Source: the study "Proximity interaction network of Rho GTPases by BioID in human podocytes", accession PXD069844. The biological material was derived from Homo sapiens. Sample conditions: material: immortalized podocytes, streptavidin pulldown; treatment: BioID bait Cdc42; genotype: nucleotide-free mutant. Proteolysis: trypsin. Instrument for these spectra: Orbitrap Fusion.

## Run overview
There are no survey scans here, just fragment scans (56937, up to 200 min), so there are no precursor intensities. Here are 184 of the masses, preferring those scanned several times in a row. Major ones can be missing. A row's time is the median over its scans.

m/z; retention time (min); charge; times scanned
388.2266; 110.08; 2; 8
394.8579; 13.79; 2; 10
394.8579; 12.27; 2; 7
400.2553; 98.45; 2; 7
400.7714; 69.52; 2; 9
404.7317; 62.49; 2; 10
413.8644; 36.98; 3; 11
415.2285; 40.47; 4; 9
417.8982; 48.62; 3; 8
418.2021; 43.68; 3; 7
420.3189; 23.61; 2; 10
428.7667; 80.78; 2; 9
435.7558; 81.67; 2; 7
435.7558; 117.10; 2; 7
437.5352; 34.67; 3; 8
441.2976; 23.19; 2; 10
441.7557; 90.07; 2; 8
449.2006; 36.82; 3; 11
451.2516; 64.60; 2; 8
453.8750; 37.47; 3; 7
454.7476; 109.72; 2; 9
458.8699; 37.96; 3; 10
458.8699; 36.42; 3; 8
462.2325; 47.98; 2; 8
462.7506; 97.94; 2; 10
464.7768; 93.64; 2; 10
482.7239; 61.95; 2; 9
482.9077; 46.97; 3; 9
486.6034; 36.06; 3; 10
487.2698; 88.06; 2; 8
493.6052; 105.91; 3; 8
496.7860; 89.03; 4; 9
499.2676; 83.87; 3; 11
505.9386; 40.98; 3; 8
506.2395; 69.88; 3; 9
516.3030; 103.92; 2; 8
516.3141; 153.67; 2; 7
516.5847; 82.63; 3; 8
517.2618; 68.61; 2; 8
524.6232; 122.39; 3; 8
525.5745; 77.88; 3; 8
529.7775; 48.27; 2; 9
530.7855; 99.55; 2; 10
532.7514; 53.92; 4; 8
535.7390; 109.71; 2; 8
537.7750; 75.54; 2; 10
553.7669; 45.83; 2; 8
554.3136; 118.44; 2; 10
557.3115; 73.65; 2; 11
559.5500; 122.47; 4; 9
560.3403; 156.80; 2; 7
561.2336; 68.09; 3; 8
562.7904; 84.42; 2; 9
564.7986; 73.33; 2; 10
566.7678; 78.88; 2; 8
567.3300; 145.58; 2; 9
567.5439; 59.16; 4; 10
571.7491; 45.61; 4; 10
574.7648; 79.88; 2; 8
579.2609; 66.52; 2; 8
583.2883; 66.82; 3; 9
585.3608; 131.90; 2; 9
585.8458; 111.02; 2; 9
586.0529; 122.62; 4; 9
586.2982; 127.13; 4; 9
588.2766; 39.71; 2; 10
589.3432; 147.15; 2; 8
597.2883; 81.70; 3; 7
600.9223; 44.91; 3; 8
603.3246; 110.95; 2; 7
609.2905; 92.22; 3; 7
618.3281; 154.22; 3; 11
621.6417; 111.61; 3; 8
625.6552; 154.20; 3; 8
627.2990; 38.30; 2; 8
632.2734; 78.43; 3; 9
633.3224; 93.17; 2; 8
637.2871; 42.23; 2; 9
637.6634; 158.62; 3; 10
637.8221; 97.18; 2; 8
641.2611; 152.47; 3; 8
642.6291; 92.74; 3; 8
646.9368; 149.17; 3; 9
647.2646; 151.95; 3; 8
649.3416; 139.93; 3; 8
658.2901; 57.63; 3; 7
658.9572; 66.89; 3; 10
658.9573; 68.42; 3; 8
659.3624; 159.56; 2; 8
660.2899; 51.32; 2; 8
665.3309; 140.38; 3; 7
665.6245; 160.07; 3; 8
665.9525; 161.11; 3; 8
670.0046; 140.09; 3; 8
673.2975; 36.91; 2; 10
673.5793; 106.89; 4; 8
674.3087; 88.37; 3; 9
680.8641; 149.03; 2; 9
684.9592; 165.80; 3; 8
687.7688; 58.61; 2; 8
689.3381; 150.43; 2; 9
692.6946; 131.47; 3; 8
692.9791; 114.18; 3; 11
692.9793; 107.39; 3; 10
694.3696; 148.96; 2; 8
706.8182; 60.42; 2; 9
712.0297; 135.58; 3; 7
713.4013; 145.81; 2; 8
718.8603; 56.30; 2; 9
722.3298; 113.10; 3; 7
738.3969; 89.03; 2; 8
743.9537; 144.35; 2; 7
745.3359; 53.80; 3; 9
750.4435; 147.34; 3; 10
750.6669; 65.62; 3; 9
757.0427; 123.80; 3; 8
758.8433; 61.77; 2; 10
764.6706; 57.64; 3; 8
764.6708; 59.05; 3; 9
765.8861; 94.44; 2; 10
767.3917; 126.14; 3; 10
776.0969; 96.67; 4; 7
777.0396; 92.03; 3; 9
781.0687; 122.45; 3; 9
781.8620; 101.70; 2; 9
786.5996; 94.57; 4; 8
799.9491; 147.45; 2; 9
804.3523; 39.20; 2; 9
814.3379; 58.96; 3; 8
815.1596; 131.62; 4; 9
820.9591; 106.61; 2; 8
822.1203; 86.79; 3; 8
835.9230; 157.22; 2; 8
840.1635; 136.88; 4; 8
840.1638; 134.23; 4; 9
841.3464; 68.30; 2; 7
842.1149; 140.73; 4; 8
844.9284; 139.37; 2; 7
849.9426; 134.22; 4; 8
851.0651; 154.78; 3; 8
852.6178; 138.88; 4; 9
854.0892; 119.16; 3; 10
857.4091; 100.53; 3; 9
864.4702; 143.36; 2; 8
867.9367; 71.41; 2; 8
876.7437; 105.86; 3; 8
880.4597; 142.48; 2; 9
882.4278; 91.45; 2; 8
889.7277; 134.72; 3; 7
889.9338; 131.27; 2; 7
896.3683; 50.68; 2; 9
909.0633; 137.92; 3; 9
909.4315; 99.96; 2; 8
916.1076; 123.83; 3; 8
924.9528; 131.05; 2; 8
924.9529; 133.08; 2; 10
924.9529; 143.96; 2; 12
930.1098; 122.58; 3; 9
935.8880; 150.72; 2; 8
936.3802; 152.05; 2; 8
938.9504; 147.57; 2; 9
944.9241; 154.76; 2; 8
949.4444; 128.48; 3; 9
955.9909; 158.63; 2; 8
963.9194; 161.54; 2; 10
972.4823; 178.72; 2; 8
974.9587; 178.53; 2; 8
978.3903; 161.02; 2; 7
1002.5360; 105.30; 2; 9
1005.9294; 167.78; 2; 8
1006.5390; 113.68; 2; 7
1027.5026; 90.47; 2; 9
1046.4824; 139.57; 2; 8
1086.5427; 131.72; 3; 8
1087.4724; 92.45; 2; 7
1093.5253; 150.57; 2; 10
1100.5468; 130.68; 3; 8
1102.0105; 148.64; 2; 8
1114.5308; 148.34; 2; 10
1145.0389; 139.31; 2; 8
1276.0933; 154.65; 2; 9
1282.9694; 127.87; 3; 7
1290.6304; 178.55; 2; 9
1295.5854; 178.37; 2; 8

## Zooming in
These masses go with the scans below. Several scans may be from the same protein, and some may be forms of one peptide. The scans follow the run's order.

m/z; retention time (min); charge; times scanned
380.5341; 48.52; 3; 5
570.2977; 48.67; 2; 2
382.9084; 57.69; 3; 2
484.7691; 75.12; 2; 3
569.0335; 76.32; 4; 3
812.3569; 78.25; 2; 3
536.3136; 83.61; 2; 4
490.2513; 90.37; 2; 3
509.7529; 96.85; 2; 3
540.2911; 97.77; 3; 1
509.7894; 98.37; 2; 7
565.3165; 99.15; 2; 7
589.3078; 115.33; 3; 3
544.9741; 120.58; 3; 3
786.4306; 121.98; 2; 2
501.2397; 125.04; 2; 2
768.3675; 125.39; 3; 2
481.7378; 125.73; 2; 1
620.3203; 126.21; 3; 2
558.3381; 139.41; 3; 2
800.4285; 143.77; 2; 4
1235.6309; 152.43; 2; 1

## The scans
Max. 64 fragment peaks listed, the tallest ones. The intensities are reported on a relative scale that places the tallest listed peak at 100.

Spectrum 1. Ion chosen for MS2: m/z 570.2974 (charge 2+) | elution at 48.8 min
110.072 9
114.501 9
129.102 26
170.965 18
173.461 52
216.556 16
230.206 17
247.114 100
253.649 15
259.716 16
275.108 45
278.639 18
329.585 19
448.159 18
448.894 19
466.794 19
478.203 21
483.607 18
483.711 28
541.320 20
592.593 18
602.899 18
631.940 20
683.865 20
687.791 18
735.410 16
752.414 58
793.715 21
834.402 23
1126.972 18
Match: C[Carboxymethyl]IIPNHEKK (very likely, 90%)
Annotation:
110.072 9 imm H
114.501 9 ?
129.102 26 y1-H2O
170.965 18 ?
173.461 52 ?
216.556 16 ?
230.206 17 ?
247.114 100 a2
253.649 15 ?
259.716 16 ?
275.108 45 b2
278.639 18 ?
329.585 19 ?
448.159 18 ?
448.894 19 ?
466.794 19 ?
478.203 21 internal PNHE
483.607 18 ?
483.711 28 ?
541.320 20 y4
592.593 18 ?
602.899 18 ?
631.940 20 ?
683.865 20 ?
687.791 18 ?
735.410 16 ?
752.414 58 y6
793.715 21 ?
834.402 23 ?
1126.972 18 ?

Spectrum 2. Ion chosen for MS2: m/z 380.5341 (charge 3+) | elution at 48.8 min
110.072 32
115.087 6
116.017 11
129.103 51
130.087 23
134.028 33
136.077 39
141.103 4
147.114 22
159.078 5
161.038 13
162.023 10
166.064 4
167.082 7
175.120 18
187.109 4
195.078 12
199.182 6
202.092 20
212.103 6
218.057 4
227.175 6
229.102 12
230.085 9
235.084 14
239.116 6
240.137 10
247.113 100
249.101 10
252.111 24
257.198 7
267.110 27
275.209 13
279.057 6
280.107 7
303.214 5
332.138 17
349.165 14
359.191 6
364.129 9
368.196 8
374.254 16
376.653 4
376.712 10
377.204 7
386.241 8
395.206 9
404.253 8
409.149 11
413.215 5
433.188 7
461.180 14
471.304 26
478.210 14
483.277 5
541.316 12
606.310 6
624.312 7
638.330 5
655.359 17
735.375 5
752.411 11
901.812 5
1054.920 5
Match: C[Carboxymethyl]IIPNHEKK (near certain, 99%)
Annotation:
110.072 32 imm H
115.087 6 ?
116.017 11 ?
129.103 51 y1-H2O
130.087 23 y1-NH3
134.028 33 a1
136.077 39 ?
141.103 4 ?
147.114 22 y1
159.078 5 ?
161.038 13 ?
162.023 10 ?
166.064 4 ?
167.082 7 ?
175.120 18 ?
187.109 4 ?
195.078 12 ?
199.182 6 ?
202.092 20 ?
212.103 6 ?
218.057 4 ?
227.175 6 ?
229.102 12 ?
230.085 9 ?
235.084 14 ?
239.116 6 ?
240.137 10 ?
247.113 100 a2
249.101 10 ?
252.111 24 ?
257.198 7 y2-H2O
267.110 27 ?
275.209 13 y2
279.057 6 ?
280.107 7 ?
303.214 5 ?
332.138 17 ?
349.165 14 internal PNH
359.191 6 ?
364.129 9 ?
368.196 8 y6-NH3^2
374.254 16 ?
376.653 4 ?
376.712 10 y6^2
377.204 7 ?
386.241 8 y3-H2O
395.206 9 internal HEK
404.253 8 y3
409.149 11 ?
413.215 5 ?
433.188 7 ?
461.180 14 ?
471.304 26 ?
478.210 14 internal PNHE
483.277 5 ?
541.316 12 y4
606.310 6 ?
624.312 7 ?
638.330 5 y5-NH3
655.359 17 y5
735.375 5 ?
752.411 11 y6
901.812 5 ?
1054.920 5 ?

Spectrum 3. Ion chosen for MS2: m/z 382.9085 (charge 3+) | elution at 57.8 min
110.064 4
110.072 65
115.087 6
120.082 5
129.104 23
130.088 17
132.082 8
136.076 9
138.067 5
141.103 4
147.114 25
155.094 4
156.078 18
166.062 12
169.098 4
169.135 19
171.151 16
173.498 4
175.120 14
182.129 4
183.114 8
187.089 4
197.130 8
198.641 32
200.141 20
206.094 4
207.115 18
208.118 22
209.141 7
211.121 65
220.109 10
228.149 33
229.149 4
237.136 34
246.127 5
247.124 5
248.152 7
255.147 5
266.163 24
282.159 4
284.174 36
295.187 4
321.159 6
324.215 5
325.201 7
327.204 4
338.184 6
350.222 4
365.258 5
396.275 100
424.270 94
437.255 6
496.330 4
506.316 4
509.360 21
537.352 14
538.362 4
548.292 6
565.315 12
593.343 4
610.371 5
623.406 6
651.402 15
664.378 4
Match: ARPVINIVHK (near certain, 99%)
Annotation:
110.064 4 ?
110.072 65 imm H
115.087 6 ?
120.082 5 ?
129.104 23 y1-H2O
130.088 17 y1-NH3
132.082 8 ?
136.076 9 ?
138.067 5 ?
141.103 4 ?
147.114 25 y1
155.094 4 ?
156.078 18 ?
166.062 12 ?
169.098 4 ?
169.135 19 ?
171.151 16 ?
173.498 4 ?
175.120 14 ?
182.129 4 ?
183.114 8 ?
187.089 4 ?
197.130 8 ?
198.641 32 ?
200.141 20 ?
206.094 4 ?
207.115 18 ?
208.118 22 ?
209.141 7 ?
211.121 65 b2-NH3
220.109 10 ?
228.149 33 b2
229.149 4 ?
237.136 34 ?
246.127 5 ?
247.124 5 ?
248.152 7 ?
255.147 5 ?
266.163 24 y2-H2O
282.159 4 ?
284.174 36 y2
295.187 4 ?
321.159 6 ?
324.215 5 ?
325.201 7 b3
327.204 4 internal VIN
338.184 6 ?
350.222 4 internal IVH
365.258 5 ?
396.275 100 a4
424.270 94 b4
437.255 6 ?
496.330 4 y4
506.316 4 ?
509.360 21 a5
537.352 14 b5
538.362 4 ?
548.292 6 ?
565.315 12 ?
593.343 4 y5-NH3
610.371 5 y5
623.406 6 a6
651.402 15 b6
664.378 4 ?

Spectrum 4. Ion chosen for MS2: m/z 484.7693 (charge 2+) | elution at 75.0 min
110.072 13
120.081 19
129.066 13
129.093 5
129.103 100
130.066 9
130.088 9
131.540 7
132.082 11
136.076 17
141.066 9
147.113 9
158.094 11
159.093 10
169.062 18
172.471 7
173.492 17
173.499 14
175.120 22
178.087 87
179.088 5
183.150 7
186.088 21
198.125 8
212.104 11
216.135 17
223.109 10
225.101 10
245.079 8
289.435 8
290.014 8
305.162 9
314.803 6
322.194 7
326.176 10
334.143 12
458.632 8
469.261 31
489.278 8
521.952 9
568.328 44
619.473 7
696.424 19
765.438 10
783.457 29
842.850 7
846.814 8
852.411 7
Match: GQSKVFFR (near certain, 99%)
Annotation:
110.072 13 ?
120.081 19 imm F
129.066 13 ?
129.093 5 ?
129.103 100 ?
130.066 9 ?
130.088 9 ?
131.540 7 ?
132.082 11 ?
136.076 17 ?
141.066 9 ?
147.113 9 ?
158.094 11 a2
159.093 10 ?
169.062 18 b2-NH3
172.471 7 ?
173.492 17 ?
173.499 14 ?
175.120 22 y1
178.087 87 ?
179.088 5 ?
183.150 7 ?
186.088 21 b2
198.125 8 ?
212.104 11 ?
216.135 17 ?
223.109 10 ?
225.101 10 ?
245.079 8 ?
289.435 8 ?
290.014 8 ?
305.162 9 y2-NH3
314.803 6 ?
322.194 7 y2
326.176 10 ?
334.143 12 ?
458.632 8 ?
469.261 31 y3
489.278 8 ?
521.952 9 ?
568.328 44 y4
619.473 7 ?
696.424 19 y5
765.438 10 y6-H2O
783.457 29 y6
842.850 7 ?
846.814 8 ?
852.411 7 ?

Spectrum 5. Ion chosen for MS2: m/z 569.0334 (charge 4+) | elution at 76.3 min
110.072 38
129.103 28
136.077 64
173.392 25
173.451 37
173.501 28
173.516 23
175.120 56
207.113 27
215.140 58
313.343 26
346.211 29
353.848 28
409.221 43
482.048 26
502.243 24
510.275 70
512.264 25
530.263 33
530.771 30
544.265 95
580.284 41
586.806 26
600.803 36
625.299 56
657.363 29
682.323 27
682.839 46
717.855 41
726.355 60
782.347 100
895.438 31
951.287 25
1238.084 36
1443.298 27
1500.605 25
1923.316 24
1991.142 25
Match: K[Carboxymethyl]RHEM[Oxidation]PPHIYAITDTAYR (toss-up, 40%) or another sequence or form (toss-up, 60%)
Annotation:
110.072 38 imm H
129.103 28 ?
136.077 64 imm Y
173.392 25 ?
173.451 37 ?
173.501 28 ?
173.516 23 ?
175.120 56 y1
207.113 27 ?
215.140 58 ?
313.343 26 ?
346.211 29 ?
353.848 28 ?
409.221 43 y3
482.048 26 ?
502.243 24 ?
510.275 70 y4
512.264 25 ?
530.263 33 ?
530.771 30 ?
544.265 95 b8^2
580.284 41 ?
586.806 26 ?
600.803 36 b9^2
625.299 56 y5
657.363 29 ?
682.323 27 ?
682.839 46 ?
717.855 41 b11^2
726.355 60 y6
782.347 100 ?
895.438 31 ?
951.287 25 ?
1238.084 36 ?
1443.298 27 ?
1500.605 25 ?
1923.316 24 ?
1991.142 25 ?

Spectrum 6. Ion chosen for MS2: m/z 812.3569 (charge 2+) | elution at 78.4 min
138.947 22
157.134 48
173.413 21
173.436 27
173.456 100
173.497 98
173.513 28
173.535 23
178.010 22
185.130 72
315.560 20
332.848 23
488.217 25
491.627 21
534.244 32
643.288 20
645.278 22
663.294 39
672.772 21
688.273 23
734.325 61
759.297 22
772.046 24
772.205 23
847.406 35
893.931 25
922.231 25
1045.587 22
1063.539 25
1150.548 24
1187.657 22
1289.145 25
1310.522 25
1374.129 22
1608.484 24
Match: IAEC[Carboxymethyl]SSQLAEEEEK (very likely, 90%)
Annotation:
138.947 22 ?
157.134 48 a2
173.413 21 ?
173.436 27 ?
173.456 100 ?
173.497 98 ?
173.513 28 ?
173.535 23 ?
178.010 22 ?
185.130 72 b2
315.560 20 ?
332.848 23 ?
488.217 25 ?
491.627 21 ?
534.244 32 y4
643.288 20 ?
645.278 22 y5-H2O
663.294 39 y5
672.772 21 ?
688.273 23 ?
734.325 61 y6
759.297 22 b7-H2O
772.046 24 ?
772.205 23 ?
847.406 35 y7
893.931 25 ?
922.231 25 ?
1045.587 22 ?
1063.539 25 ?
1150.548 24 ?
1187.657 22 ?
1289.145 25 ?
1310.522 25 ?
1374.129 22 ?
1608.484 24 ?

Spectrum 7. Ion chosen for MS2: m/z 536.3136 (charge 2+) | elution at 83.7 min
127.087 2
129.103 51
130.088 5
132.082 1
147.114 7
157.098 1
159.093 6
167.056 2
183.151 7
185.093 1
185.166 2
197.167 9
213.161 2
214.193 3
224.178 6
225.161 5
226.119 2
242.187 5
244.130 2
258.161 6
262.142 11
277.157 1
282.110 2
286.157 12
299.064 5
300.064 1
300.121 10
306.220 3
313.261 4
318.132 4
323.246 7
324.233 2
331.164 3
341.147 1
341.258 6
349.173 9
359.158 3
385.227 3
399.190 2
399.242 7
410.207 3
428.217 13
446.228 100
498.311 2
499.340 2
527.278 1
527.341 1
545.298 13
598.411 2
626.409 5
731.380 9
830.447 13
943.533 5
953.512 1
Match: KLVWVPSDK (near certain, 99%)
Annotation:
127.087 2 ?
129.103 51 y1-H2O
130.088 5 y1-NH3
132.082 1 ?
147.114 7 y1
157.098 1 internal PS-CO
159.093 6 imm W
167.056 2 ?
183.151 7 ?
185.093 1 internal PS
185.166 2 internal LV-CO
197.167 9 ?
213.161 2 internal LV
214.193 3 a2
224.178 6 b2-H2O
225.161 5 b2-NH3
226.119 2 ?
242.187 5 b2
244.130 2 y2-H2O
258.161 6 internal VW-CO
262.142 11 y2
277.157 1 ?
282.110 2 internal PSD-H2O
286.157 12 internal VW
299.064 5 ?
300.064 1 ?
300.121 10 internal PSD
306.220 3 ?
313.261 4 a3
318.132 4 ?
323.246 7 b3-H2O
324.233 2 b3-NH3
331.164 3 y3-H2O
341.147 1 ?
341.258 6 b3
349.173 9 y3
359.158 3 ?
385.227 3 internal VWV
399.190 2 internal VPSD
399.242 7 internal LVW
410.207 3 ?
428.217 13 y4-H2O
446.228 100 y4
498.311 2 internal LVWV
499.340 2 a4
527.278 1 ?
527.341 1 b4
545.298 13 y5
598.411 2 a5
626.409 5 b5
731.380 9 y6
830.447 13 y7
943.533 5 y8
953.512 1 ?

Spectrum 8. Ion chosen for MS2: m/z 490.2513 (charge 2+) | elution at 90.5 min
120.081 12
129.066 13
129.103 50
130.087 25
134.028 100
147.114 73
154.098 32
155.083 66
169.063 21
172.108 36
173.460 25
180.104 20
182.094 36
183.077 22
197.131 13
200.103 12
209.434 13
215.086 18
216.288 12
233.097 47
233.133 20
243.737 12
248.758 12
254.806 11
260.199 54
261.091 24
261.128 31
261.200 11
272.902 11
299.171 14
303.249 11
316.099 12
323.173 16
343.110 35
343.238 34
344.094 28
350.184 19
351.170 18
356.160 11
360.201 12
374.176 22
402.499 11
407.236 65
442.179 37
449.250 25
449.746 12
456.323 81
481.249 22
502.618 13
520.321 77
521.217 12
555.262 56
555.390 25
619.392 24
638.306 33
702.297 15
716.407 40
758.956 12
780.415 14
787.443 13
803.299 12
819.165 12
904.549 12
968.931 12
Match: QAC[Carboxymethyl]VLM[Oxidation]IK (near certain, 99%)
Annotation:
120.081 12 ?
129.066 13 ?
129.103 50 y1-H2O
130.087 25 y1-NH3
134.028 100 ?
147.114 73 y1
154.098 32 ?
155.083 66 ?
169.063 21 ?
172.108 36 a2
173.460 25 ?
180.104 20 ?
182.094 36 b2-H2O
183.077 22 b2-NH3
197.131 13 ?
200.103 12 b2
209.434 13 ?
215.086 18 ?
216.288 12 ?
233.097 47 ?
233.133 20 ?
243.737 12 ?
248.758 12 ?
254.806 11 ?
260.199 54 y2
261.091 24 ?
261.128 31 ?
261.200 11 ?
272.902 11 ?
299.171 14 ?
303.249 11 ?
316.099 12 ?
323.173 16 ?
343.110 35 b3-H2O
343.238 34 y3-CH4SO
344.094 28 b3-NH3
350.184 19 ?
351.170 18 ?
356.160 11 ?
360.201 12 internal VLM[Oxidation]
374.176 22 internal C[Carboxymethyl]VL
402.499 11 ?
407.236 65 y3
442.179 37 b4-H2O
449.250 25 ?
449.746 12 ?
456.323 81 y4-CH4SO
481.249 22 prec-H2O^2
502.618 13 ?
520.321 77 y4
521.217 12 internal C[Carboxymethyl]VLM[Oxidation]
555.262 56 b5-H2O
555.390 25 y5-CH4SO
619.392 24 y5
638.306 33 ?
702.297 15 b6-H2O
716.407 40 y6-CH4SO
758.956 12 ?
780.415 14 ?
787.443 13 y7-CH4SO
803.299 12 ?
819.165 12 ?
904.549 12 ?
968.931 12 ?

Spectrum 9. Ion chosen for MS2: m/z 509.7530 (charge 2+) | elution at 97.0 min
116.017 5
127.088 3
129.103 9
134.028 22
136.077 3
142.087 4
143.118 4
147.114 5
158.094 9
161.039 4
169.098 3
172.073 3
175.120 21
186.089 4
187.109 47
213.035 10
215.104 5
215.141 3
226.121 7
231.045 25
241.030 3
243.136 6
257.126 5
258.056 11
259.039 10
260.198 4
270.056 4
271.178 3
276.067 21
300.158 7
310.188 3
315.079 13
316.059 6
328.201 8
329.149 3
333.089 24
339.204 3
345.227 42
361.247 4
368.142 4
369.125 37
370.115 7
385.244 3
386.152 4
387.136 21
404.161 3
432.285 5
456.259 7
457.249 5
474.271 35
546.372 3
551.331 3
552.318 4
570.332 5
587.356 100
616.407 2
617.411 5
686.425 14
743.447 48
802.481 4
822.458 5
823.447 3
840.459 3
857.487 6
Match: C[Carboxymethyl]NGVLEGIR (near certain, 99%)
Annotation:
116.017 5 ?
127.088 3 ?
129.103 9 ?
134.028 22 a1
136.077 3 ?
142.087 4 ?
143.118 4 ?
147.114 5 ?
158.094 9 y1-NH3
161.039 4 ?
169.098 3 ?
172.073 3 internal NG
175.120 21 y1
186.089 4 ?
187.109 47 ?
213.035 10 ?
215.104 5 ?
215.141 3 internal LE-CO
226.121 7 ?
231.045 25 ?
241.030 3 ?
243.136 6 internal LE
257.126 5 ?
258.056 11 b2-H2O
259.039 10 b2-NH3
260.198 4 ?
270.056 4 ?
271.178 3 y2-NH3
276.067 21 b2
300.158 7 internal LEG
310.188 3 ?
315.079 13 b3-H2O
316.059 6 b3-NH3
328.201 8 y3-NH3
329.149 3 ?
333.089 24 b3
339.204 3 ?
345.227 42 y3
361.247 4 ?
368.142 4 ?
369.125 37 ?
370.115 7 ?
385.244 3 ?
386.152 4 ?
387.136 21 ?
404.161 3 ?
432.285 5 ?
456.259 7 y4-H2O
457.249 5 y4-NH3
474.271 35 y4
546.372 3 ?
551.331 3 ?
552.318 4 ?
570.332 5 y5-NH3
587.356 100 y5
616.407 2 ?
617.411 5 ?
686.425 14 y6
743.447 48 y7
802.481 4 ?
822.458 5 ?
823.447 3 ?
840.459 3 y8-NH3
857.487 6 y8

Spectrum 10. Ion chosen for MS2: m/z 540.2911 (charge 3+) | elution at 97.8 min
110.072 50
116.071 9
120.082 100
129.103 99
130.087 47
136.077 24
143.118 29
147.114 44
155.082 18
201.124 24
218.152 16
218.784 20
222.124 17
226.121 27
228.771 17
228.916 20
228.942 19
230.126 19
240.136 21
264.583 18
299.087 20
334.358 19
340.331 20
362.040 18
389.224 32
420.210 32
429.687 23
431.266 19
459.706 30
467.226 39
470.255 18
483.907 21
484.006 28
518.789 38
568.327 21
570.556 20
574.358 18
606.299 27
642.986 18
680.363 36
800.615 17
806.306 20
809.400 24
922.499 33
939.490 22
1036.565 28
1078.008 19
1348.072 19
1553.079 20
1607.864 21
Match: KQVFGHLEFLSGEK (very likely, 90%)
Annotation:
110.072 50 imm H
116.071 9 ?
120.082 100 imm F
129.103 99 y1-H2O
130.087 47 y1-NH3
136.077 24 ?
143.118 29 ?
147.114 44 y1
155.082 18 ?
201.124 24 ?
218.152 16 ?
218.784 20 ?
222.124 17 ?
226.121 27 ?
228.771 17 ?
228.916 20 ?
228.942 19 ?
230.126 19 ?
240.136 21 b2-NH3
264.583 18 ?
299.087 20 ?
334.358 19 ?
340.331 20 ?
362.040 18 ?
389.224 32 ?
420.210 32 y4
429.687 23 ?
431.266 19 ?
459.706 30 ?
467.226 39 ?
470.255 18 b8^2
483.907 21 ?
484.006 28 ?
518.789 38 ?
568.327 21 ?
570.556 20 ?
574.358 18 ?
606.299 27 ?
642.986 18 ?
680.363 36 y6
800.615 17 ?
806.306 20 ?
809.400 24 y7
922.499 33 y8
939.490 22 b8
1036.565 28 ?
1078.008 19 ?
1348.072 19 ?
1553.079 20 ?
1607.864 21 ?

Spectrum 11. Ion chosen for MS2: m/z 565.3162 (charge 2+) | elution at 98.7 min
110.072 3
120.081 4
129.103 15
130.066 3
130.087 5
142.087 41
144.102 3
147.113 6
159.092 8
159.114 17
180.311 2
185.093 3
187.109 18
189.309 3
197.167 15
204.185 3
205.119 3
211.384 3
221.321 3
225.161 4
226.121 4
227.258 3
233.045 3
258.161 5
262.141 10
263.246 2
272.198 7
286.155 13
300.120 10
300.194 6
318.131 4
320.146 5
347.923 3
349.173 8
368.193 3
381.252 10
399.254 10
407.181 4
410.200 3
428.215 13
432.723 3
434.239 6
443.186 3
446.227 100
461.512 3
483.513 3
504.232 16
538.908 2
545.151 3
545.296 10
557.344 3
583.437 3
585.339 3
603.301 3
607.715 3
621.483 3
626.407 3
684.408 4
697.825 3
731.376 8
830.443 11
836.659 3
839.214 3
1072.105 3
Compared with scan 7, this peptide measures about 58.01 Da heavier. The peaks in common include scan 7's y1, y2, y3, y4, y5, y6 and y7. Moved by the same mass: that scan's b2 to 300.194, b3 to 399.254, b4 to 585.339, b5 to 684.408.
Match: K[Carboxymethyl]LVWVPSDK (likely, 75%) or another sequence or form (long shot, 25%)
Annotation:
110.072 3 ?
120.081 4 ?
129.103 15 y1-H2O
130.066 3 ?
130.087 5 y1-NH3
142.087 41 ?
144.102 3 ?
147.113 6 y1
159.092 8 imm W
159.114 17 a1
180.311 2 ?
185.093 3 internal PS
187.109 18 ?
189.309 3 ?
197.167 15 ?
204.185 3 ?
205.119 3 ?
211.384 3 ?
221.321 3 ?
225.161 4 ?
226.121 4 ?
227.258 3 ?
233.045 3 ?
258.161 5 internal VW-CO
262.141 10 y2
263.246 2 ?
272.198 7 a2
286.155 13 internal VW
300.120 10 internal PSD
300.194 6 b2
318.131 4 ?
320.146 5 ?
347.923 3 ?
349.173 8 y3
368.193 3 ?
381.252 10 b3-H2O
399.254 10 b3
407.181 4 ?
410.200 3 ?
428.215 13 y4-H2O
432.723 3 ?
434.239 6 ?
443.186 3 ?
446.227 100 y4
461.512 3 ?
483.513 3 ?
504.232 16 ?
538.908 2 ?
545.151 3 ?
545.296 10 y5
557.344 3 a4
583.437 3 ?
585.339 3 b4
603.301 3 ?
607.715 3 ?
621.483 3 ?
626.407 3 ?
684.408 4 b5
697.825 3 ?
731.376 8 y6
830.443 11 y7
836.659 3 ?
839.214 3 ?
1072.105 3 ?

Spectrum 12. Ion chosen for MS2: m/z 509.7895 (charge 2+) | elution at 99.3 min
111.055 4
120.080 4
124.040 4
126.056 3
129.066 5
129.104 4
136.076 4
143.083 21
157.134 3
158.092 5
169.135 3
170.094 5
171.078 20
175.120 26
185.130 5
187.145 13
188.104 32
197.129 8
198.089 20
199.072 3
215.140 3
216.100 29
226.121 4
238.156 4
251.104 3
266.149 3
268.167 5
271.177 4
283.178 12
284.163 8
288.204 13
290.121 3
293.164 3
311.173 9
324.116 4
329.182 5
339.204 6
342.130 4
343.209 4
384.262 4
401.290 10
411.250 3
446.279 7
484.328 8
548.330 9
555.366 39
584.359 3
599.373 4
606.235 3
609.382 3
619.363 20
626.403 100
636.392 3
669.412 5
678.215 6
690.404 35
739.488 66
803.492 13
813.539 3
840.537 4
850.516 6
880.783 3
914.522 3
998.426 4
Match: NTLAAM[Oxidation]LIR (near certain, 99%)
Annotation:
111.055 4 ?
120.080 4 ?
124.040 4 ?
126.056 3 ?
129.066 5 ?
129.104 4 ?
136.076 4 ?
143.083 21 ?
157.134 3 ?
158.092 5 y1-NH3
169.135 3 ?
170.094 5 ?
171.078 20 ?
175.120 26 y1
185.130 5 ?
187.145 13 ?
188.104 32 a2
197.129 8 ?
198.089 20 b2-H2O
199.072 3 b2-NH3
215.140 3 ?
216.100 29 b2
226.121 4 ?
238.156 4 ?
251.104 3 ?
266.149 3 y4-NH3^2
268.167 5 ?
271.177 4 y2-NH3
283.178 12 ?
284.163 8 ?
288.204 13 y2
290.121 3 internal AAM[Oxidation]
293.164 3 ?
311.173 9 b3-H2O
324.116 4 ?
329.182 5 b3
339.204 6 ?
342.130 4 ?
343.209 4 ?
384.262 4 y3-NH3
401.290 10 y3
411.250 3 ?
446.279 7 ?
484.328 8 y4-CH4SO
548.330 9 y4
555.366 39 y5-CH4SO
584.359 3 ?
599.373 4 ?
606.235 3 ?
609.382 3 ?
619.363 20 y5
626.403 100 y6-CH4SO
636.392 3 ?
669.412 5 ?
678.215 6 ?
690.404 35 y6
739.488 66 y7-CH4SO
803.492 13 y7
813.539 3 ?
840.537 4 y8-CH4SO
850.516 6 ?
880.783 3 ?
914.522 3 ?
998.426 4 ?

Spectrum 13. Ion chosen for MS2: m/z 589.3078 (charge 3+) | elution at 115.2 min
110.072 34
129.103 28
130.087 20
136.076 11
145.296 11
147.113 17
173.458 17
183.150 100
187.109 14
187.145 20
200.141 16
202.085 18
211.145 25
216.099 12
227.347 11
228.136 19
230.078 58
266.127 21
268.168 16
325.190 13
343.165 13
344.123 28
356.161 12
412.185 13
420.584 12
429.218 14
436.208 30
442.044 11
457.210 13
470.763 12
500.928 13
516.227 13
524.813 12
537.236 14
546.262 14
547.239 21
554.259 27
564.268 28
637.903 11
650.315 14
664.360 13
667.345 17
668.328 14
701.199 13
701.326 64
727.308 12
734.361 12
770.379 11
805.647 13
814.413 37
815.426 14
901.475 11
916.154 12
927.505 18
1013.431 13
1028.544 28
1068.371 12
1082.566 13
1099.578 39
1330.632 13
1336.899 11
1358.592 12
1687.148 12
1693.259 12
Match: PLNDNIATLLHQSSDK (near certain, 99%)
Annotation:
110.072 34 imm H
129.103 28 y1-H2O
130.087 20 y1-NH3
136.076 11 ?
145.296 11 ?
147.113 17 y1
173.458 17 ?
183.150 100 a2
187.109 14 ?
187.145 20 ?
200.141 16 internal LN-CO
202.085 18 internal ND-CO
211.145 25 b2
216.099 12 internal QS
227.347 11 ?
228.136 19 internal LN
230.078 58 internal ND
266.127 21 internal HQ
268.168 16 ?
325.190 13 b3
343.165 13 internal LND
344.123 28 internal NDN
356.161 12 ?
412.185 13 ?
420.584 12 ?
429.218 14 ?
436.208 30 y4
442.044 11 ?
457.210 13 internal LNDN
470.763 12 ?
500.928 13 ?
516.227 13 ?
524.813 12 ?
537.236 14 b5-NH3
546.262 14 y5-H2O
547.239 21 y5-NH3
554.259 27 b5
564.268 28 y5
637.903 11 ?
650.315 14 b6-NH3
664.360 13 ?
667.345 17 b6
668.328 14 ?
701.199 13 ?
701.326 64 y6
727.308 12 ?
734.361 12 ?
770.379 11 ?
805.647 13 ?
814.413 37 y7
815.426 14 ?
901.475 11 ?
916.154 12 ?
927.505 18 y8
1013.431 13 ?
1028.544 28 y9
1068.371 12 ?
1082.566 13 y10-NH3
1099.578 39 y10
1330.632 13 ?
1336.899 11 ?
1358.592 12 ?
1687.148 12 ?
1693.259 12 ?

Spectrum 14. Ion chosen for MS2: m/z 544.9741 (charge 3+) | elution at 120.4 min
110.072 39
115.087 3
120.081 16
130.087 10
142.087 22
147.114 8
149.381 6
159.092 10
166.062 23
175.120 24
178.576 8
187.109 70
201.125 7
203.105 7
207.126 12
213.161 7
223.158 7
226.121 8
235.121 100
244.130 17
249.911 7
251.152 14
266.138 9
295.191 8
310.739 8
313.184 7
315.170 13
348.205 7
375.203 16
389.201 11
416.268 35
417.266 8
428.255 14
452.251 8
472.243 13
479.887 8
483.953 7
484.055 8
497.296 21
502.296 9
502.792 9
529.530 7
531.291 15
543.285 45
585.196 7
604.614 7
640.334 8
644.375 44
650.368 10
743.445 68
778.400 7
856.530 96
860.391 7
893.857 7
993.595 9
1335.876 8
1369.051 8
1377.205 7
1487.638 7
Match: AGK[Carboxymethyl]LDPHLVLDQLR (likely, 70%) or another sequence or form (long shot, 30%)
Annotation:
110.072 39 imm H
115.087 3 ?
120.081 16 ?
130.087 10 ?
142.087 22 ?
147.114 8 ?
149.381 6 ?
159.092 10 ?
166.062 23 ?
175.120 24 y1
178.576 8 ?
187.109 70 ?
201.125 7 ?
203.105 7 ?
207.126 12 internal PH-CO
213.161 7 internal LV
223.158 7 internal HL-CO
226.121 8 ?
235.121 100 internal PH
244.130 17 internal GK[Carboxymethyl]
249.911 7 ?
251.152 14 internal HL
266.138 9 ?
295.191 8 ?
310.739 8 ?
313.184 7 ?
315.170 13 b3
348.205 7 internal PHL
375.203 16 ?
389.201 11 b7^2
416.268 35 y3
417.266 8 ?
428.255 14 b4
452.251 8 ?
472.243 13 internal GK[Carboxymethyl]LD
479.887 8 ?
483.953 7 ?
484.055 8 ?
497.296 21 y8^2
502.296 9 ?
502.792 9 ?
529.530 7 ?
531.291 15 y4
543.285 45 b5
585.196 7 ?
604.614 7 ?
640.334 8 b6
644.375 44 y5
650.368 10 ?
743.445 68 y6
778.400 7 ?
856.530 96 y7
860.391 7 ?
893.857 7 ?
993.595 9 y8
1335.876 8 ?
1369.051 8 ?
1377.205 7 ?
1487.638 7 ?

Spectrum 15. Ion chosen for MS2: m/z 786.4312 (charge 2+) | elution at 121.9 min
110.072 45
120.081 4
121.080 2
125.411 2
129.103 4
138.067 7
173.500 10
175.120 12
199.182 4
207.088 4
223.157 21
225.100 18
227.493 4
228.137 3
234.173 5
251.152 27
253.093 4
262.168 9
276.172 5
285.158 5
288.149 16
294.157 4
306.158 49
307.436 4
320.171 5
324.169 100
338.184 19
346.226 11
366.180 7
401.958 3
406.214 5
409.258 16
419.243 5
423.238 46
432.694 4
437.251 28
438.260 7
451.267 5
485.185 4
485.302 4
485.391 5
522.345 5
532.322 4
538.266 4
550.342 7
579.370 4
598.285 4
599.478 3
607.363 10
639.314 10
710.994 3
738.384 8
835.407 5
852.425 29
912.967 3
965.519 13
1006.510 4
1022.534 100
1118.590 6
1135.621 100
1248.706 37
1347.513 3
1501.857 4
Match: VSHLLGINVTDFTR (near certain, 99%)
Annotation:
110.072 45 imm H
120.081 4 imm F
121.080 2 ?
125.411 2 ?
129.103 4 ?
138.067 7 ?
173.500 10 ?
175.120 12 y1
199.182 4 ?
207.088 4 internal SH-H2O
223.157 21 internal HL-CO
225.100 18 internal SH
227.493 4 ?
228.137 3 internal IN
234.173 5 ?
251.152 27 internal HL
253.093 4 ?
262.168 9 ?
276.172 5 y2
285.158 5 internal GIN
288.149 16 ?
294.157 4 ?
306.158 49 b3-H2O
307.436 4 ?
320.171 5 ?
324.169 100 b3
338.184 19 internal SHL
346.226 11 ?
366.180 7 ?
401.958 3 ?
406.214 5 y3-NH3
409.258 16 a4
419.243 5 b4-H2O
423.238 46 y3
432.694 4 ?
437.251 28 b4
438.260 7 ?
451.267 5 internal SHLL
485.185 4 ?
485.302 4 ?
485.391 5 ?
522.345 5 a5
532.322 4 b5-H2O
538.266 4 y4
550.342 7 b5
579.370 4 ?
598.285 4 ?
599.478 3 ?
607.363 10 b6
639.314 10 y5
710.994 3 ?
738.384 8 y6
835.407 5 y7-NH3
852.425 29 y7
912.967 3 ?
965.519 13 y8
1006.510 4 ?
1022.534 100 y9
1118.590 6 y10-NH3
1135.621 100 y10
1248.706 37 y11
1347.513 3 ?
1501.857 4 ?

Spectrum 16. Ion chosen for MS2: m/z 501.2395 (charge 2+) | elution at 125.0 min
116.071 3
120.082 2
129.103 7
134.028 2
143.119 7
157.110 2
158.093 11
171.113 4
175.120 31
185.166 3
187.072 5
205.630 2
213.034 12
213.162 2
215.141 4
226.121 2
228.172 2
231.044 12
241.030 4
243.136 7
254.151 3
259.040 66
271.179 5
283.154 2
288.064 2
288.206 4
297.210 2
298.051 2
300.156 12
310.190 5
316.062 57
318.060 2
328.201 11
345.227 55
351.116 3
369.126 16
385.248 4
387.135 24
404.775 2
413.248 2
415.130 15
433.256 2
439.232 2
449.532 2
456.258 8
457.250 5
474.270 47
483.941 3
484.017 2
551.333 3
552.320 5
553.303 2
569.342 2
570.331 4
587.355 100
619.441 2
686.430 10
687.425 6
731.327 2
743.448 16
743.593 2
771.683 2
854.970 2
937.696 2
Relative to scan 9, this peptide measures about 17.03 Da lighter. The peaks in common include that scan's y1, y3, y4, y5, y6 and y7. Moved by the same mass: scan 9's b2 to 259.040, b3 to 316.062.
Match: C[Carboxymethyl]N[Ammonia-loss]GVLEGIR (very likely, 90%)
Annotation:
116.071 3 ?
120.082 2 ?
129.103 7 ?
134.028 2 a1
143.119 7 internal GI-CO
157.110 2 y1-H2O
158.093 11 y1-NH3
171.113 4 internal GI
175.120 31 y1
185.166 3 internal VL-CO
187.072 5 internal EG
205.630 2 ?
213.034 12 ?
213.162 2 internal VL
215.141 4 internal LE-CO
226.121 2 ?
228.172 2 ?
231.044 12 a2
241.030 4 b2-H2O
243.136 7 internal LE
254.151 3 ?
259.040 66 b2
271.179 5 y2-NH3
283.154 2 ?
288.064 2 a3
288.206 4 y2
297.210 2 ?
298.051 2 b3-H2O
300.156 12 internal LEG
310.190 5 ?
316.062 57 b3
318.060 2 ?
328.201 11 y3-NH3
345.227 55 y3
351.116 3 ?
369.126 16 ?
385.248 4 ?
387.135 24 a4
404.775 2 ?
413.248 2 ?
415.130 15 b4
433.256 2 ?
439.232 2 ?
449.532 2 ?
456.258 8 y4-H2O
457.250 5 ?
474.270 47 y4
483.941 3 ?
484.017 2 ?
551.333 3 ?
552.320 5 ?
553.303 2 ?
569.342 2 y5-H2O
570.331 4 y5-NH3
587.355 100 y5
619.441 2 ?
686.430 10 y6
687.425 6 ?
731.327 2 ?
743.448 16 y7
743.593 2 ?
771.683 2 ?
854.970 2 ?
937.696 2 ?

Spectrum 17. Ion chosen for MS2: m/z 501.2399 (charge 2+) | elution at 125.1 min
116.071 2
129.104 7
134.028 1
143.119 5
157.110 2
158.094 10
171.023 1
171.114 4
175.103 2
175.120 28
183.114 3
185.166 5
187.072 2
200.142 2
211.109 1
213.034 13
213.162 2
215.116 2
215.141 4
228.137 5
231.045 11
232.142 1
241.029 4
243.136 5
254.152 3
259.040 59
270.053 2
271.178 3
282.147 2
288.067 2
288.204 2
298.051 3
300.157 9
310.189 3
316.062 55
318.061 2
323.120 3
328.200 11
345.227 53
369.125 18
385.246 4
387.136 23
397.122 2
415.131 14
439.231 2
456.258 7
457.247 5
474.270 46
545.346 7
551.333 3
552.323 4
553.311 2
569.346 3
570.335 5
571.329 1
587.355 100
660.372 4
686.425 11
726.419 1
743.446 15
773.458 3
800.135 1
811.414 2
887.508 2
Same precursor as scan 16 and at about the same time. Recurring here: that scan's b4, y1, y2, y3, y4, y5, y6 and y7.
Match: C[Carboxymethyl]N[Ammonia-loss]GVLEGIR (very likely, 90%)
Annotation:
116.071 2 ?
129.104 7 ?
134.028 1 a1
143.119 5 internal GI-CO
157.110 2 y1-H2O
158.094 10 y1-NH3
171.023 1 ?
171.114 4 internal GI
175.103 2 ?
175.120 28 y1
183.114 3 ?
185.166 5 internal VL-CO
187.072 2 internal EG
200.142 2 ?
211.109 1 ?
213.034 13 ?
213.162 2 internal VL
215.116 2 ?
215.141 4 internal LE-CO
228.137 5 ?
231.045 11 a2
232.142 1 ?
241.029 4 b2-H2O
243.136 5 internal LE
254.152 3 ?
259.040 59 b2
270.053 2 ?
271.178 3 y2-NH3
282.147 2 internal LEG-H2O
288.067 2 a3
288.204 2 y2
298.051 3 b3-H2O
300.157 9 internal LEG
310.189 3 ?
316.062 55 b3
318.061 2 ?
323.120 3 ?
328.200 11 y3-NH3
345.227 53 y3
369.125 18 ?
385.246 4 ?
387.136 23 a4
397.122 2 b4-H2O
415.131 14 b4
439.231 2 ?
456.258 7 y4-H2O
457.247 5 y4-NH3
474.270 46 y4
545.346 7 ?
551.333 3 ?
552.323 4 ?
553.311 2 ?
569.346 3 y5-H2O
570.335 5 ?
571.329 1 ?
587.355 100 y5
660.372 4 ?
686.425 11 y6
726.419 1 y7-NH3
743.446 15 y7
773.458 3 ?
800.135 1 ?
811.414 2 ?
887.508 2 ?

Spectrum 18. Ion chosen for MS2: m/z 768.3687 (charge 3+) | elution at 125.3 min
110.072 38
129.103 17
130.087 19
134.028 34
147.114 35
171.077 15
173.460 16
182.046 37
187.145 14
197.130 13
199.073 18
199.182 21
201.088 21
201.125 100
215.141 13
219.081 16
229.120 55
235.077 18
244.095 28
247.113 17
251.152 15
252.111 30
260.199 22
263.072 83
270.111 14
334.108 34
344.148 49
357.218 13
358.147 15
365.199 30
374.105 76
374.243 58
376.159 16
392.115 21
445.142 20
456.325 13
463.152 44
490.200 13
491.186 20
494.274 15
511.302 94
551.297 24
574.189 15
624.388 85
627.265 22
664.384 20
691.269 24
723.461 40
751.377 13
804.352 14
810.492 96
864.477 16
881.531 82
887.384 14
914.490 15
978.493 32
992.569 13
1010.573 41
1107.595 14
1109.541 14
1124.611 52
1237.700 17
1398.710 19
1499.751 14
Match: VEDM[Oxidation]AELTC[Carboxymethyl]LNEASVLHNLK (near certain, 99%)
Annotation:
110.072 38 imm H
129.103 17 y1-H2O
130.087 19 y1-NH3
134.028 34 ?
147.114 35 y1
171.077 15 ?
173.460 16 ?
182.046 37 ?
187.145 14 internal LT-CO
197.130 13 internal LT-H2O
199.073 18 ?
199.182 21 ?
201.088 21 internal AE
201.125 100 a2
215.141 13 internal LT
219.081 16 internal M[Oxidation]A
229.120 55 b2
235.077 18 internal DM[Oxidation]-CO
244.095 28 internal NE
247.113 17 ?
251.152 15 internal LH
252.111 30 internal HN
260.199 22 y2
263.072 83 internal DM[Oxidation]
270.111 14 ?
334.108 34 internal DM[Oxidation]A
344.148 49 b3
357.218 13 y3-NH3
358.147 15 internal LTC[Carboxymethyl]-H2O
365.199 30 internal LHN
374.105 76 internal EDM[Oxidation]-H2O
374.243 58 y3
376.159 16 internal LTC[Carboxymethyl]
392.115 21 internal EDM[Oxidation]
445.142 20 ?
456.325 13 ?
463.152 44 internal EDM[Oxidation]A
490.200 13 internal TC[Carboxymethyl]LN
491.186 20 b4
494.274 15 y4-NH3
511.302 94 y4
551.297 24 ?
574.189 15 ?
624.388 85 y5
627.265 22 b6-CH4SO
664.384 20 ?
691.269 24 b6
723.461 40 y6
751.377 13 ?
804.352 14 b7
810.492 96 y7
864.477 16 ?
881.531 82 y8
887.384 14 b8-H2O
914.490 15 ?
978.493 32 ?
992.569 13 y9-H2O
1010.573 41 y9
1107.595 14 y10-NH3
1109.541 14 ?
1124.611 52 y10
1237.700 17 y11
1398.710 19 y12
1499.751 14 y13

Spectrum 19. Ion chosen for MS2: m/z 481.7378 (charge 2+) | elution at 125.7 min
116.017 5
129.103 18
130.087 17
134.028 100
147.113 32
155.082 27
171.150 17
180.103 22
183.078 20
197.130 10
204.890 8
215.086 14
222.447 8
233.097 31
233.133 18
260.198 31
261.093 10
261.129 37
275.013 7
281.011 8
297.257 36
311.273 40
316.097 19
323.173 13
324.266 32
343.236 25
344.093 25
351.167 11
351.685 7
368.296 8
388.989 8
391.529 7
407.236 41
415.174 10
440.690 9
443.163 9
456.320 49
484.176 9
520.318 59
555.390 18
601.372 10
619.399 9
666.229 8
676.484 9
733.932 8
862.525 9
Against scan 8, this peptide measures about 17.03 Da lighter. Recurring here: that scan's y1, y2, y3 and y4. Shifted by that mass: scan 8's b2 to 183.078.
Match: [Gln->pyro-Glu]-QAC[Carboxymethyl]VLM[Oxidation]IK (near certain, 99%)
Annotation:
116.017 5 ?
129.103 18 y1-H2O
130.087 17 y1-NH3
134.028 100 ?
147.113 32 y1
155.082 27 a2
171.150 17 ?
180.103 22 ?
183.078 20 b2
197.130 10 ?
204.890 8 ?
215.086 14 ?
222.447 8 ?
233.097 31 ?
233.133 18 ?
260.198 31 y2
261.093 10 ?
261.129 37 ?
275.013 7 ?
281.011 8 ?
297.257 36 ?
311.273 40 ?
316.097 19 a3
323.173 13 ?
324.266 32 ?
343.236 25 y3-CH4SO
344.093 25 b3
351.167 11 ?
351.685 7 ?
368.296 8 ?
388.989 8 ?
391.529 7 ?
407.236 41 y3
415.174 10 ?
440.690 9 ?
443.163 9 b4
456.320 49 y4-CH4SO
484.176 9 ?
520.318 59 y4
555.390 18 y5-CH4SO
601.372 10 ?
619.399 9 ?
666.229 8 ?
676.484 9 ?
733.932 8 ?
862.525 9 ?

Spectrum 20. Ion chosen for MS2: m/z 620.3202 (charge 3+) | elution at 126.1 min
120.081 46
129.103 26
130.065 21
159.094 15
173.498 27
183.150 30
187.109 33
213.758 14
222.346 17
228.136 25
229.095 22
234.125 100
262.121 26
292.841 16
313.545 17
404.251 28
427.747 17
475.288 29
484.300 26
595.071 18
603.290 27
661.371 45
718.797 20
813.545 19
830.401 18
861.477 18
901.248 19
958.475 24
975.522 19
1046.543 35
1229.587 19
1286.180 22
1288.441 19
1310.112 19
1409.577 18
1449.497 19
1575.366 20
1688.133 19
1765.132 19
Match: NFINNPLAQADWAAK[Carboxymethyl]K (long shot, 35%) or another sequence or form (likely, 65%)
Annotation:
120.081 46 imm F
129.103 26 y1-H2O
130.065 21 ?
159.094 15 imm W
173.498 27 ?
183.150 30 ?
187.109 33 ?
213.758 14 ?
222.346 17 ?
228.136 25 internal IN
229.095 22 internal NN
234.125 100 a2
262.121 26 b2
292.841 16 ?
313.545 17 ?
404.251 28 y3
427.747 17 ?
475.288 29 y4
484.300 26 ?
595.071 18 ?
603.290 27 b5
661.371 45 y5
718.797 20 ?
813.545 19 ?
830.401 18 y7-NH3
861.477 18 ?
901.248 19 ?
958.475 24 y8-NH3
975.522 19 ?
1046.543 35 y9
1229.587 19 ?
1286.180 22 ?
1288.441 19 ?
1310.112 19 ?
1409.577 18 ?
1449.497 19 ?
1575.366 20 ?
1688.133 19 ?
1765.132 19 ?

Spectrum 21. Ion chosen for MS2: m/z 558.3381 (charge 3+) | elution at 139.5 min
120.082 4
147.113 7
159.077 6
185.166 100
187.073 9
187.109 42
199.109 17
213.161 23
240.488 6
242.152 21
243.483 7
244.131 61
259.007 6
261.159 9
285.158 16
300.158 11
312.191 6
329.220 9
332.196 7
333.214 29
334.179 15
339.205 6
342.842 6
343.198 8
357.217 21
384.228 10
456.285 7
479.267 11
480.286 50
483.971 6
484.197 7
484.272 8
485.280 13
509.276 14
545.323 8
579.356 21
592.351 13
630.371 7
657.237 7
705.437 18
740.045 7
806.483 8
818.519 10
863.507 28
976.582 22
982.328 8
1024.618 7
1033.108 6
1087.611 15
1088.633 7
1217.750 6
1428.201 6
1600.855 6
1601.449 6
Match: VISGVLQLGNIVFK[Carboxymethyl]K (likely, 65%) or VISGVLQLGNIVFKK[Carboxymethyl] (long shot, 5%) or another sequence or form (long shot, 30%)
Too few site-determining ions to place the modification firmly.
Annotation for the first candidate:
120.082 4 imm F
147.113 7 y1
159.077 6 ?
185.166 100 a2
187.073 9 ?
187.109 42 ?
199.109 17 ?
213.161 23 b2
240.488 6 ?
242.152 21 internal LQ
243.483 7 ?
244.131 61 internal SGV
259.007 6 ?
261.159 9 ?
285.158 16 internal LGN
300.158 11 ?
312.191 6 ?
329.220 9 a4
332.196 7 ?
333.214 29 y2
334.179 15 internal FK[Carboxymethyl]
339.205 6 b4-H2O
342.842 6 ?
343.198 8 ?
357.217 21 b4
384.228 10 internal GNIV
456.285 7 b5
479.267 11 ?
480.286 50 y3
483.971 6 ?
484.197 7 ?
484.272 8 ?
485.280 13 ?
509.276 14 ?
545.323 8 ?
579.356 21 y4
592.351 13 ?
630.371 7 ?
657.237 7 ?
705.437 18 ?
740.045 7 ?
806.483 8 y6
818.519 10 ?
863.507 28 y7
976.582 22 y8
982.328 8 ?
1024.618 7 ?
1033.108 6 ?
1087.611 15 y9-NH3
1088.633 7 ?
1217.750 6 y10
1428.201 6 ?
1600.855 6 ?
1601.449 6 ?

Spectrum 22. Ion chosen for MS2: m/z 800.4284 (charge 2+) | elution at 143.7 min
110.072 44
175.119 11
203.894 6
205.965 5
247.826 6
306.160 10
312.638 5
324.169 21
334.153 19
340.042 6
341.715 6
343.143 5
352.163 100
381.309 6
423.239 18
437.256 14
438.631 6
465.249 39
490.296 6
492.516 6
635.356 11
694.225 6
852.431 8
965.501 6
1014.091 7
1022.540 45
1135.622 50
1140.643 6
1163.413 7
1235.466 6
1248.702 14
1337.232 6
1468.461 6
Compared with scan 15, the neutral mass is about 27.99 Da heavier. The peaks in common include that scan's y1, y3, y7, y8, y9, y10 and y11. Shifted by that mass: that scan's b3 to 352.163, b4 to 465.249, b6 to 635.356.
Match: [Formyl]-VSHLLGINVTDFTR (likely, 65%) or VS[Formyl]HLLGINVTDFTR (long shot, 20%) or another sequence or form (long shot, 15%)
Too few site-determining ions to place the modification firmly.
Annotation for the first candidate:
110.072 44 imm H
175.119 11 y1
203.894 6 ?
205.965 5 ?
247.826 6 ?
306.160 10 ?
312.638 5 ?
324.169 21 a3
334.153 19 b3-H2O
340.042 6 ?
341.715 6 ?
343.143 5 ?
352.163 100 b3
381.309 6 ?
423.239 18 y3
437.256 14 a4
438.631 6 ?
465.249 39 b4
490.296 6 ?
492.516 6 ?
635.356 11 b6
694.225 6 ?
852.431 8 y7
965.501 6 y8
1014.091 7 ?
1022.540 45 y9
1135.622 50 y10
1140.643 6 ?
1163.413 7 ?
1235.466 6 ?
1248.702 14 y11
1337.232 6 ?
1468.461 6 ?

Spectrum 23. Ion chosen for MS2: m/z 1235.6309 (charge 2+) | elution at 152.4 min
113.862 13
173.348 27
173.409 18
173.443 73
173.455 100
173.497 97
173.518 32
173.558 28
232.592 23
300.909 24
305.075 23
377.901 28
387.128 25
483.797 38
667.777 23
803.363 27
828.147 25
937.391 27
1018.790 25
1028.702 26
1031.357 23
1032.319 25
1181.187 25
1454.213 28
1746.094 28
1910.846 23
Match: not identified

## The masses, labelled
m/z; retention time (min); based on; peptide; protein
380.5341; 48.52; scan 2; C[Carboxymethyl]IIPNHEKK; MYH9
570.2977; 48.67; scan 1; C[Carboxymethyl]IIPNHEKK; MYH9
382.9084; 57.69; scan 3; ARPVINIVHK; ITGA3
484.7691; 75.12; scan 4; GQSKVFFR; MYH9
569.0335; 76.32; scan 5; K[Carboxymethyl]RHEM[Oxidation]PPHIYAITDTAYR (only a guess); MYH9, if the peptide is right
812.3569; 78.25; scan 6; IAEC[Carboxymethyl]SSQLAEEEEK; MYH10
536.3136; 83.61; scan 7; KLVWVPSDK; MYH9
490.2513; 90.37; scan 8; QAC[Carboxymethyl]VLM[Oxidation]IK; MYH9
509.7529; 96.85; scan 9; C[Carboxymethyl]NGVLEGIR; MYH9 (or a close relative)
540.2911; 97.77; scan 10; KQVFGHLEFLSGEK; KNOP1
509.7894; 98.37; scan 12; NTLAAM[Oxidation]LIR; birA of Escherichia coli, a contaminant
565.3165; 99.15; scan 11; K[Carboxymethyl]LVWVPSDK (uncertain); MYH9, if the peptide is right
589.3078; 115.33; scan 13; PLNDNIATLLHQSSDK; MYH9
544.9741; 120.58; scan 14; AGK[Carboxymethyl]LDPHLVLDQLR (uncertain); MYH9 (or a close relative), if the peptide is right
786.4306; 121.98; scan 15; VSHLLGINVTDFTR; MYH9
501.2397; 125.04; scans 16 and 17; C[Carboxymethyl]N[Ammonia-loss]GVLEGIR; MYH9 (or a close relative)
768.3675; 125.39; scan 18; VEDM[Oxidation]AELTC[Carboxymethyl]LNEASVLHNLK; MYH9 (or a close relative)
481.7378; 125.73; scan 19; [Gln->pyro-Glu]-QAC[Carboxymethyl]VLM[Oxidation]IK; MYH9
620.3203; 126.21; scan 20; NFINNPLAQADWAAK[Carboxymethyl]K (only a guess); MYH9, if the peptide is right
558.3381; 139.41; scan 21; VISGVLQLGNIVFK[Carboxymethyl]K (uncertain); MYH9, if the peptide is right
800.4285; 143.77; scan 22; [Formyl]-VSHLLGINVTDFTR (site uncertain); MYH9
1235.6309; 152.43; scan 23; no label; -

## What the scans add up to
- Scans 1, 2, 4, 7, 8, 9, 13, 15, 16, 17, 18, 19 and 22: 8 peptides of Myosin-9 (MYH9, P35579). These scans cover residues 30-38, 83-102, 374-387, 591-606, 671-679, 694-702, 738-745 and 757-764 of its 1960 residues. 2 of the peptides could also come from a close relative. Scans 5, 11, 14, 20 and 21 may belong here too.